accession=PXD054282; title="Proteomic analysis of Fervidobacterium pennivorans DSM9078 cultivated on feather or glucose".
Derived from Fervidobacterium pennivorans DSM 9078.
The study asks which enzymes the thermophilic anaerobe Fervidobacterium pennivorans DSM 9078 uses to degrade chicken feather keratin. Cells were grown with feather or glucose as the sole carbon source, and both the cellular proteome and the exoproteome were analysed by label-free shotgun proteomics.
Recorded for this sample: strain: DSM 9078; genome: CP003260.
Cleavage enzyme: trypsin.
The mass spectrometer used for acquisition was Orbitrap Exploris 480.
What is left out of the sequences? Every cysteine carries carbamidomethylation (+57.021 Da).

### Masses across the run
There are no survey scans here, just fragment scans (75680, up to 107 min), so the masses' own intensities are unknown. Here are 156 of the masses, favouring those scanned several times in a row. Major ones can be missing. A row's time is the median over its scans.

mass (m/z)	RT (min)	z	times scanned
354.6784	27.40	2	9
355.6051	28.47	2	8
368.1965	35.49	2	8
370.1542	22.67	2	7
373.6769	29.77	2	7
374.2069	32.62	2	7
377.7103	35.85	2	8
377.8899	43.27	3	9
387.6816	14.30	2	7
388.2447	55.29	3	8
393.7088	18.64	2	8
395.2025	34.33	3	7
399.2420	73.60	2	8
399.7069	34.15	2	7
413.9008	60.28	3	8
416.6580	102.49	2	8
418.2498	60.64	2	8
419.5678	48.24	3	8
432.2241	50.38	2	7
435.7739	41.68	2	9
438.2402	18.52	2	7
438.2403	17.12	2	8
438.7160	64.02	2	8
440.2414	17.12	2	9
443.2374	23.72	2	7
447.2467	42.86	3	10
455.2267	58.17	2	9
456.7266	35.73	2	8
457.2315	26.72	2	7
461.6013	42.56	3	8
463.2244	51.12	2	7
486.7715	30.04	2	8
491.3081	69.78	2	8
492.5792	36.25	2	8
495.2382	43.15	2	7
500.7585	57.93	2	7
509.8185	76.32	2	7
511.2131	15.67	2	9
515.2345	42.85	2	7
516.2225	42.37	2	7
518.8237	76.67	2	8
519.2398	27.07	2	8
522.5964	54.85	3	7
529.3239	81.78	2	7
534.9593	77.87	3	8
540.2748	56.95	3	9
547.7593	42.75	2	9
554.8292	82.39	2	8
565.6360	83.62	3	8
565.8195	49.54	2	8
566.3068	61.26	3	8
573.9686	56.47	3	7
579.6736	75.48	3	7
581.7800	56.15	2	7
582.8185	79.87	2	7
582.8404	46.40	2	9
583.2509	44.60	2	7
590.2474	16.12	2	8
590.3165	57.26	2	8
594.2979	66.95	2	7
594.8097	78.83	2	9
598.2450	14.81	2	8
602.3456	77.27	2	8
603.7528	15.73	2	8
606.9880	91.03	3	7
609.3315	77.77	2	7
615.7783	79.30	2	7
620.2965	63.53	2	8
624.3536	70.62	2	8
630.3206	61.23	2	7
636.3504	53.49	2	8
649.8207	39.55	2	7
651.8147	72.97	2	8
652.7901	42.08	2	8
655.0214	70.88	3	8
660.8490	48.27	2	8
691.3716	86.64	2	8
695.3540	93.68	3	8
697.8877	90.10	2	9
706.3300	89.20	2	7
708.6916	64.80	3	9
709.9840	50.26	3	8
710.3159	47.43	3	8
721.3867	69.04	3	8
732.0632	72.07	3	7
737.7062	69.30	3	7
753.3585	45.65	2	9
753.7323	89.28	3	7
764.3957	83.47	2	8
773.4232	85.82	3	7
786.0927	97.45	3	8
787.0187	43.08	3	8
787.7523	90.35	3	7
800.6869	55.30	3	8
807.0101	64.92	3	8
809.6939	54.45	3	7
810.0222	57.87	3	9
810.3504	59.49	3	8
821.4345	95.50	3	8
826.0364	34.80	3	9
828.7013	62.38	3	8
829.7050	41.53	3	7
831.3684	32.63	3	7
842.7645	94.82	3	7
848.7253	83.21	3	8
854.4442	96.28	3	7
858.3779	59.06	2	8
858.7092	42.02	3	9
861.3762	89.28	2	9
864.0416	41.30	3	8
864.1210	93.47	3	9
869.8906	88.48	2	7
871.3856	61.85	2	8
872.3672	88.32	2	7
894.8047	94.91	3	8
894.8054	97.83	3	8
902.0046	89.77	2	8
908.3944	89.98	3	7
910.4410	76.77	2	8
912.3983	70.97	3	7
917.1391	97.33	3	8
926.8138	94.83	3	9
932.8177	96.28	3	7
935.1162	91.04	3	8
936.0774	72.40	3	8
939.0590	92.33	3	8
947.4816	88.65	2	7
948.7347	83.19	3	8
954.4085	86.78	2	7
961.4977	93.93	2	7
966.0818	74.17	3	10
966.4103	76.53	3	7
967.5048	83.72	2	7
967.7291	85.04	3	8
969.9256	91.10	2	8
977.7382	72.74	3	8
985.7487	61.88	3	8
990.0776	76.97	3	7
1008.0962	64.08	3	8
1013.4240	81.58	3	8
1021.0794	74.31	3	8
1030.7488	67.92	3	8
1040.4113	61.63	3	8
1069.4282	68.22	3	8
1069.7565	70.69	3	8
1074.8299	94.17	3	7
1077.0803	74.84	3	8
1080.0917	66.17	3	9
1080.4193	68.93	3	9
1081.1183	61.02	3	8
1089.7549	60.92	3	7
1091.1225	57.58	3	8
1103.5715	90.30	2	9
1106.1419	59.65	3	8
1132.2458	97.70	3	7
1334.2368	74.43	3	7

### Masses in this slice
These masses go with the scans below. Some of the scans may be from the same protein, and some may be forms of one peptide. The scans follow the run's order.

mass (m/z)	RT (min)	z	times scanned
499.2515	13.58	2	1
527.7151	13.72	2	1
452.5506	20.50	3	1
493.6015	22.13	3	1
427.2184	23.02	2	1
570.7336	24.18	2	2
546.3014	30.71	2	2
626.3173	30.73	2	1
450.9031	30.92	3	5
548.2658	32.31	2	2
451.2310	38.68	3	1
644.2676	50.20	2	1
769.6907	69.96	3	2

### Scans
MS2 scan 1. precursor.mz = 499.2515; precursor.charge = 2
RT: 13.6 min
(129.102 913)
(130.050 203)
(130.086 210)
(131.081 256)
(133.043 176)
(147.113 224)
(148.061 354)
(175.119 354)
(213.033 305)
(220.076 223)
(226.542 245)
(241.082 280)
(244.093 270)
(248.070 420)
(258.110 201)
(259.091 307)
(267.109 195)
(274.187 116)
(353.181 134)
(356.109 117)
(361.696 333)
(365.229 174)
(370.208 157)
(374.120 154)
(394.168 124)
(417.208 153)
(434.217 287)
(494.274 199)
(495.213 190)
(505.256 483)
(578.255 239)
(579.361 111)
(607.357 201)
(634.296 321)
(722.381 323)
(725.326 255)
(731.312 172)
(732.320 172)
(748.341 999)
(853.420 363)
Annotation:
130.05 y1-H2O
148.06 y1
258.11 y2-H2O
259.09 y2-NH3
353.18 b6-NH3²⁺
361.70 b6²⁺
365.23 b3
374.12 y3-NH3
417.21 b7-NH3²⁺
494.27 b4
579.36 a5
607.36 b5
722.38 b6
What it could be:
- KVHEIDQE, probability 99%
Source protein: NADH:ubiquinone oxidoreductase, NADH-binding (51 kD) subunit (Ferpe_1118, H9UCH6)

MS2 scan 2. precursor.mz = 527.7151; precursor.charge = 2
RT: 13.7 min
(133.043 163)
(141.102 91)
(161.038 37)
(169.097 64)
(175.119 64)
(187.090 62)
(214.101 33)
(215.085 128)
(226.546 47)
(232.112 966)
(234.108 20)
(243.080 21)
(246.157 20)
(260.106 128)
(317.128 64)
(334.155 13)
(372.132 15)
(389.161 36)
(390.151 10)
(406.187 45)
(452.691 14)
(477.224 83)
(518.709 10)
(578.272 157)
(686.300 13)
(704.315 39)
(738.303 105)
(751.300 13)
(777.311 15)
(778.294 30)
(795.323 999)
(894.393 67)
Annotation:
133.04 a1
175.12 y1
232.11 a2
246.16 y2
260.11 b2
317.13 b3
389.16 y3-NH3
406.19 y3
477.22 y4
518.71 parent-H2O²⁺
578.27 y5
738.30 y6
777.31 y7-H2O
778.29 y7-NH3
795.32 y7
894.39 y8
What it could be:
- CVGCTACAR, probability 99%
Source protein: NADH:ubiquinone oxidoreductase, NADH-binding (51 kD) subunit (Ferpe_1118, H9UCH6)

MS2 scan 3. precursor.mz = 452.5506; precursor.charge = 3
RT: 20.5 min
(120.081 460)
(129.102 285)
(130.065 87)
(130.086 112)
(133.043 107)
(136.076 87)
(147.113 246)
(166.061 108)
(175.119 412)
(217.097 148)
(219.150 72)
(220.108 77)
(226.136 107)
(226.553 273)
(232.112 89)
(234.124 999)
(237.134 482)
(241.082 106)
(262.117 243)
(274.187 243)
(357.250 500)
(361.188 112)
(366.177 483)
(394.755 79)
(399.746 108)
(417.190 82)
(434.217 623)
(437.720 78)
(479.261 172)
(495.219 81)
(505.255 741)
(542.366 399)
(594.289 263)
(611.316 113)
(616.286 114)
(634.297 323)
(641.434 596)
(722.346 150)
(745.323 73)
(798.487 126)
Annotation:
133.04 imm(C(cam))
175.12 y1
237.13 b2
274.19 y2
366.18 b3
417.19 y3-NH3
434.22 y3
479.26 b4
495.22 HEID internal
505.26 y4
594.29 b5
616.29 y5-H2O
634.30 y5
722.35 b6
745.32 y6-NH3
What it could be:
- VHEIDQEACVR, probability 99%
Source protein: NADH:ubiquinone oxidoreductase, NADH-binding (51 kD) subunit (Ferpe_1118, H9UCH6)
Likely interfering peptide: NFVGKPIK, 2+, precursor 451.78. Ions: y1 147.11, b2 262.12, y3 357.25, b3 361.19, y5 542.37, y6 641.43

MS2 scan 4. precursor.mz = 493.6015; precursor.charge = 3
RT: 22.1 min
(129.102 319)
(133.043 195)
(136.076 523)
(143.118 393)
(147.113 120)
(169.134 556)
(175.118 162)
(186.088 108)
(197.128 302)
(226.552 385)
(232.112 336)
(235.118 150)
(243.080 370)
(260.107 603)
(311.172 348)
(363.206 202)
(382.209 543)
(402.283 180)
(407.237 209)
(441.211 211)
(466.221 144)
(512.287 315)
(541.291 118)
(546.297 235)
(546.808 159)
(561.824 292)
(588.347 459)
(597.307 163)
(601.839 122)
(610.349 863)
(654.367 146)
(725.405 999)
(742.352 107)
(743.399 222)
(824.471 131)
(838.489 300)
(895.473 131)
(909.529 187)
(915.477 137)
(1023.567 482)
Annotation:
129.10 y1-H2O
133.04 imm(C(cam))
147.11 y1
169.13 PV-CO internal
186.09 NA internal
197.13 PV internal
232.11 a2
260.11 b2
311.17 PVN internal
363.21 y6²⁺
382.21 PVNA internal
402.28 y3
407.24 y11³⁺
512.29 y9²⁺
561.82 y10²⁺
588.35 y5
601.84 y11-NH3²⁺
610.35 y11²⁺
725.41 y6
838.49 y7
909.53 y8
1023.57 y9
What it could be:
- VCPVNAIHGEVRK, probability 99%
Source protein: NADH:ubiquinone oxidoreductase, NADH-binding (51 kD) subunit (Ferpe_1118, H9UCH6)

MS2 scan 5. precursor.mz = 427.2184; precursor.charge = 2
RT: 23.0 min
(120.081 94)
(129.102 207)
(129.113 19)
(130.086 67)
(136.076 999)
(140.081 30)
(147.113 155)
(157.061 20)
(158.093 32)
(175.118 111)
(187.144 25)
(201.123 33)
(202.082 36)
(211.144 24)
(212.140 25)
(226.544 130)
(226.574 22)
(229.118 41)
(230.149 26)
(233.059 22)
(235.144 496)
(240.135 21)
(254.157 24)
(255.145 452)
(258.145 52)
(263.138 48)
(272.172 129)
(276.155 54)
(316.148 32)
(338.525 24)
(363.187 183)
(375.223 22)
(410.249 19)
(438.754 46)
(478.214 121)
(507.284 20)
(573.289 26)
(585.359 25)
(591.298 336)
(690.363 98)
Annotation:
129.10 y1-H2O
130.09 y1-NH3
136.08 imm(Y)
147.11 y1
201.12 ID-CO internal
229.12 ID internal
235.14 a2
258.15 y2-H2O
263.14 b2
276.16 y2
316.15 IDS internal
363.19 y3
478.21 y4
573.29 y5-H2O
591.30 y5
690.36 y6
What it could be:
- YVIDSEK, probability 99%
Source protein: NADH:ubiquinone oxidoreductase, NADH-binding (51 kD) subunit (Ferpe_1118, H9UCH6)

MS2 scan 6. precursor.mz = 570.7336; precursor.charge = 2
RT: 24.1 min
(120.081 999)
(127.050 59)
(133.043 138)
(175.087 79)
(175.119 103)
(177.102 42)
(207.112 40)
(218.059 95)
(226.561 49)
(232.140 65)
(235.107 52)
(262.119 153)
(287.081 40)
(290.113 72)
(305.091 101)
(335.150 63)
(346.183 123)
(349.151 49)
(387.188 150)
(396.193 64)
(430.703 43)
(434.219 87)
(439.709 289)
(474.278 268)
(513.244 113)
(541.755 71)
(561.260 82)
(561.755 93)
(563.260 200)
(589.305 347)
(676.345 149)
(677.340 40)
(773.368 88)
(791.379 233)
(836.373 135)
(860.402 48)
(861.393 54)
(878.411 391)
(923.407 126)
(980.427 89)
Annotation:
133.04 a1
175.12 y1
218.06 b2
287.08 b3-H2O
305.09 b3
335.15 y2
434.22 y3
563.26 y4
676.35 y5
836.37 y6
923.41 y7
980.43 y8
What it could be:
- CGSCIEVCR, probability 99%
Source protein: NADH:ubiquinone oxidoreductase, NADH-binding (51 kD) subunit (Ferpe_1118, H9UCH6)

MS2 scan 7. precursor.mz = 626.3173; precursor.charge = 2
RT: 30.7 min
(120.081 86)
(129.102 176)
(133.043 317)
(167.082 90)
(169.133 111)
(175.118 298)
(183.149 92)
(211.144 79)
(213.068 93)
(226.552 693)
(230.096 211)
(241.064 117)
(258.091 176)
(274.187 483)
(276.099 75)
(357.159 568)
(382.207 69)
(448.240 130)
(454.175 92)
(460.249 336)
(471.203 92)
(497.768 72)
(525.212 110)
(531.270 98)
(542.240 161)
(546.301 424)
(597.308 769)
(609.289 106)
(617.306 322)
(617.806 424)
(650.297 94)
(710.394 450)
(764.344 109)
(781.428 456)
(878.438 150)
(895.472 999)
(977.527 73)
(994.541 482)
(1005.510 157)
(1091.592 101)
Annotation:
133.04 a1
175.12 y1
230.10 a2
258.09 b2
274.19 y2
357.16 b3
382.21 PVNA internal
448.24 y8²⁺
454.18 b4-NH3
460.25 y4
471.20 b4
525.21 b5-NH3
542.24 b5
546.30 y10²⁺
597.31 y5
617.31 parent-H2O²⁺
617.81 parent-NH3²⁺
710.39 y6
781.43 y7
878.44 y8-NH3
895.47 y8
994.54 y9
1091.59 y10
What it could be:
- CPVNAIHGEVR, probability 99%
Source protein: NADH:ubiquinone oxidoreductase, NADH-binding (51 kD) subunit (Ferpe_1118, H9UCH6)

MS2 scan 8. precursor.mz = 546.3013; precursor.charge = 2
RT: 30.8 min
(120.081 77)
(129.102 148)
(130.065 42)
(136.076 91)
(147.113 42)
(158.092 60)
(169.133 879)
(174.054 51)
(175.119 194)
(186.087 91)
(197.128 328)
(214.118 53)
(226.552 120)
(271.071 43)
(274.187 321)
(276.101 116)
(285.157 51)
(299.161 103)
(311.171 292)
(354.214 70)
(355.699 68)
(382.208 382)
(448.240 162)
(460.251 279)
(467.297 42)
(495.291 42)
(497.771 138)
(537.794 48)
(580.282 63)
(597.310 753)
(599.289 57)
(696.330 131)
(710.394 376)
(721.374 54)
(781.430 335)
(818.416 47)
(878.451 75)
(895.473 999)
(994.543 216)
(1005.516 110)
Relative to scan 7, the neutral mass is about 160.03 Da lighter. Recurring here: that scan's y2, y4, y5, y6, y7, y8, y8²⁺ and y9. Moved by the same mass: scan 7's b3 to 197.13 (b2 here), b4 to 311.17 (b3 here), b5 to 382.21 (b4 here).
Annotation:
158.09 y1-NH3
169.13 a2
175.12 y1
186.09 NA internal
197.13 b2
214.12 VN internal
274.19 y2
285.16 VNA internal
299.16 y5²⁺
311.17 b3
354.21 a4
355.70 y6²⁺
382.21 b4
448.24 y8²⁺
460.25 y4
467.30 a5
495.29 b5
497.77 y9²⁺
580.28 y5-NH3
597.31 y5
710.39 y6
781.43 y7
818.42 b8
878.45 y8-NH3
895.47 y8
994.54 y9
What it could be:
- PVNAIHGEVR, probability 99%
Source protein: NADH:ubiquinone oxidoreductase, NADH-binding (51 kD) subunit (Ferpe_1118, H9UCH6)

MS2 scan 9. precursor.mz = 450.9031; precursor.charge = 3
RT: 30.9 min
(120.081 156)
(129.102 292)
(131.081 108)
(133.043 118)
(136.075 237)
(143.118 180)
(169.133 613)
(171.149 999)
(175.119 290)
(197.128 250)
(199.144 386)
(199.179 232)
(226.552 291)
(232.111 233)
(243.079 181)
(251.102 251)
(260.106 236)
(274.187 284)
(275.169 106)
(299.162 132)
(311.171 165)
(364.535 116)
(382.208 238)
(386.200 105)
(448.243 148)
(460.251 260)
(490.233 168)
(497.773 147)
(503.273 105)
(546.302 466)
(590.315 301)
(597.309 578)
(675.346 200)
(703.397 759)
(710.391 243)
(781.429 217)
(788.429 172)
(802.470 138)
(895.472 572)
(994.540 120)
Against scan 7, this peptide measures about 99.07 Da heavier. Recurring here: scan 7's y4, y5, y6, y7, y8, y8²⁺, y9 and y10²⁺.
Annotation:
133.04 imm(C(cam))
175.12 y1
232.11 a2
260.11 b2
274.19 y2
299.16 y5²⁺
311.17 PVN internal
364.54 y10³⁺
382.21 PVNA internal
386.20 y3-NH3
448.24 y8²⁺
460.25 y4
497.77 y9²⁺
546.30 y10²⁺
597.31 y5
710.39 y6
781.43 y7
895.47 y8
994.54 y9
What it could be:
- VCPVNAIHGEVR, probability 99%
Source protein: NADH:ubiquinone oxidoreductase, NADH-binding (51 kD) subunit (Ferpe_1118, H9UCH6)

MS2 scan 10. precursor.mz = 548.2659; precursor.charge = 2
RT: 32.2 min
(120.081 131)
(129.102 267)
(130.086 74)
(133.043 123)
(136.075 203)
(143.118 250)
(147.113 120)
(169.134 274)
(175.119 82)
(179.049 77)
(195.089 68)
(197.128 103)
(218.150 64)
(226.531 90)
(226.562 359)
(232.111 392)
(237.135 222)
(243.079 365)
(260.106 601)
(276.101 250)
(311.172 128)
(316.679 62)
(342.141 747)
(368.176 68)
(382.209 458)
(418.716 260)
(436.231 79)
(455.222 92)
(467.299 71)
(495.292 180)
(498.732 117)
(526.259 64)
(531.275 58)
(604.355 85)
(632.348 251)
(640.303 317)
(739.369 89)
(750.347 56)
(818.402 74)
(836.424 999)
Against scan 9, this peptide measures about 255.17 Da lighter. Shared peaks include that scan's b2. Moved by the same mass: that scan's y5 to 342.14 (y3 here), y6 to 455.22 (y4 here), y7 to 526.26 (y5 here), y8 to 640.30 (y6 here), y9 to 739.37 (y7 here).
Annotation:
133.04 imm(C(cam))
169.13 PV-CO internal
195.09 HG internal
197.13 PV internal
232.11 a2
260.11 b2
311.17 PVN internal
342.14 y3
382.21 PVNA internal
418.72 y8²⁺
436.23 NAIH internal
455.22 y4
495.29 PVNAI internal
498.73 y9²⁺
526.26 y5
632.35 PVNAIH internal
640.30 y6
739.37 y7
818.40 y8-H2O
836.42 y8
What it could be:
- VCPVNAIHGE, probability 99%
Source protein: NADH:ubiquinone oxidoreductase, NADH-binding (51 kD) subunit (Ferpe_1118, H9UCH6)

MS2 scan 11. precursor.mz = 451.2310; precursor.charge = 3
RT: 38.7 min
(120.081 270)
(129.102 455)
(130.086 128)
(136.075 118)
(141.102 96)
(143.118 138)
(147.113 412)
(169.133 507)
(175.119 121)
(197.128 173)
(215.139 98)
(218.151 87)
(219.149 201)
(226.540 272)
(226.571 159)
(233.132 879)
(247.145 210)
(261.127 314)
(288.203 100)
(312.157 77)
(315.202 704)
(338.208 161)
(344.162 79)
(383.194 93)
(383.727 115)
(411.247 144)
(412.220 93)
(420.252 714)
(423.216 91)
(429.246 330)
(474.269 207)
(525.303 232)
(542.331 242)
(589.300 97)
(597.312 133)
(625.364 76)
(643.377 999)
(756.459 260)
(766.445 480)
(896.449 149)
Annotation:
175.12 y1
597.31 y5
896.45 y8
What it could be:
- VCPVN(deam)AIHGEVR, probability 40%
- anything else, probability 60%
Source protein: NADH:ubiquinone oxidoreductase, NADH-binding (51 kD) subunit (Ferpe_1118, H9UCH6), if the peptide is right

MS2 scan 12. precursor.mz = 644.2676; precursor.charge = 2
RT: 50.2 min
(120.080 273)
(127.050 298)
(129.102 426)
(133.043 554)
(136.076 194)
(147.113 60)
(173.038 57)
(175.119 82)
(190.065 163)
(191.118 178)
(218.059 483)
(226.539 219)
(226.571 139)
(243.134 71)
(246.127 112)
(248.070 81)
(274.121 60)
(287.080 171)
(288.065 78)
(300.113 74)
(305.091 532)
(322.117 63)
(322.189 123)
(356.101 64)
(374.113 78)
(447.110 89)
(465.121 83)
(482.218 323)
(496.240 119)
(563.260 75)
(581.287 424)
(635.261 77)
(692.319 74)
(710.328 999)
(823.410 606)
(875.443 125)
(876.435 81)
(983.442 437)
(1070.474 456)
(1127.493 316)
Against scan 6, this peptide measures about 147.07 Da heavier. The peaks in common include that scan's b2 and b3. Shifted by that mass: scan 6's y1 to 322.19 (y2 here), y2 to 482.22 (y3 here), y3 to 581.29 (y4 here), y4 to 710.33 (y5 here), y5 to 823.41 (y6 here).
Annotation:
120.08 imm(F)
133.04 a1
190.07 a2
218.06 b2
243.13 IE internal
246.13 CI-CO internal
248.07 SC internal
274.12 CI internal
287.08 b3-H2O
305.09 b3
322.19 y2
447.11 b4-H2O
465.12 b4
482.22 y3
581.29 y4
635.26 parent-H2O²⁺
692.32 y5-H2O
710.33 y5
823.41 y6
983.44 y7
1070.47 y8
1127.49 y9
What it could be:
- CGSCIEVCRF, probability 99%
Source protein: NADH:ubiquinone oxidoreductase, NADH-binding (51 kD) subunit (Ferpe_1118, H9UCH6)

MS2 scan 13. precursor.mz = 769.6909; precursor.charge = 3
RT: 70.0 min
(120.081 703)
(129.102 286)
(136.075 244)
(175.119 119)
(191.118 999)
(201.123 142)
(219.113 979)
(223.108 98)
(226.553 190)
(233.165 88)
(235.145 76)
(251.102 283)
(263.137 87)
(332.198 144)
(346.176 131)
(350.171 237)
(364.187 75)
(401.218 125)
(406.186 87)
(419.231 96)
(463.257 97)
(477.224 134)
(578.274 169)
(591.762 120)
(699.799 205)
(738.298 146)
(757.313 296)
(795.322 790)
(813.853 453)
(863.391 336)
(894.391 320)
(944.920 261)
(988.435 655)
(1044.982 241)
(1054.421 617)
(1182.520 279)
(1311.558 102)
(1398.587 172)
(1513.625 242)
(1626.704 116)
Compared with scan 2, this peptide measures about 1252.64 Da heavier. Shared peaks include that scan's y1, y3, y4, y5, y6, y7 and y8.
Annotation:
120.08 imm(F)
136.08 imm(Y)
175.12 y1
191.12 a2
201.12 IS internal
219.11 b2
223.11 SY-CO internal
235.15 YV-CO internal
251.10 SY internal
263.14 YV internal
332.20 b3
346.18 ISY-H2O internal
350.17 SYV internal
364.19 ISY internal
401.22 b4-H2O
406.19 y3
419.23 b4
463.26 ISYV internal
477.22 y4
578.27 y5
591.76 y10²⁺
699.80 y12²⁺
738.30 y6
757.31 y13²⁺
795.32 y7
813.85 y14²⁺
863.39 y15²⁺
894.39 y8
944.92 y16²⁺
988.44 y17²⁺
1044.98 y18²⁺
1054.42 y9
1182.52 y10
1311.56 y11
1398.59 y12
1513.63 y13
1626.70 y14
What it could be:
- AFISYVIDSEKCVGCTACAR, probability 99%
Source protein: NADH:ubiquinone oxidoreductase, NADH-binding (51 kD) subunit (Ferpe_1118, H9UCH6)

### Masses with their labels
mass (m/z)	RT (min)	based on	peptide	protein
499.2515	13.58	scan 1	KVHEIDQE	NADH:ubiquinone oxidoreductase, NADH-binding (51 kD) subunit (H9UCH6)
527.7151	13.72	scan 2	CVGCTACAR	NADH:ubiquinone oxidoreductase, NADH-binding (51 kD) subunit (H9UCH6)
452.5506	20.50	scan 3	VHEIDQEACVR	NADH:ubiquinone oxidoreductase, NADH-binding (51 kD) subunit (H9UCH6)
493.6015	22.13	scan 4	VCPVNAIHGEVRK	NADH:ubiquinone oxidoreductase, NADH-binding (51 kD) subunit (H9UCH6)
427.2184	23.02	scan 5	YVIDSEK	NADH:ubiquinone oxidoreductase, NADH-binding (51 kD) subunit (H9UCH6)
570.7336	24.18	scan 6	CGSCIEVCR	NADH:ubiquinone oxidoreductase, NADH-binding (51 kD) subunit (H9UCH6)
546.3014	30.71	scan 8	PVNAIHGEVR	NADH:ubiquinone oxidoreductase, NADH-binding (51 kD) subunit (H9UCH6)
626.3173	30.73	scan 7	CPVNAIHGEVR	NADH:ubiquinone oxidoreductase, NADH-binding (51 kD) subunit (H9UCH6)
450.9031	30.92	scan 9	VCPVNAIHGEVR	NADH:ubiquinone oxidoreductase, NADH-binding (51 kD) subunit (H9UCH6)
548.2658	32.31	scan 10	VCPVNAIHGE	NADH:ubiquinone oxidoreductase, NADH-binding (51 kD) subunit (H9UCH6)
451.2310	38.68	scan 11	VCPVN(deam)AIHGEVR (only a guess)	NADH:ubiquinone oxidoreductase, NADH-binding (51 kD) subunit (H9UCH6), if the peptide is right
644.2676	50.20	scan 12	CGSCIEVCRF	NADH:ubiquinone oxidoreductase, NADH-binding (51 kD) subunit (H9UCH6)
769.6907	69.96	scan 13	AFISYVIDSEKCVGCTACAR	NADH:ubiquinone oxidoreductase, NADH-binding (51 kD) subunit (H9UCH6)

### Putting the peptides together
- Scans 1, 2, 3, 4, 5, 6, 7, 8, 9, 10, 12 and 13: 12 peptides of NADH:ubiquinone oxidoreductase, NADH-binding (51 kD) subunit (Ferpe_1118, H9UCH6). These scans cover residues 540-593 of its 609 residues. Scan 11 may belong here too.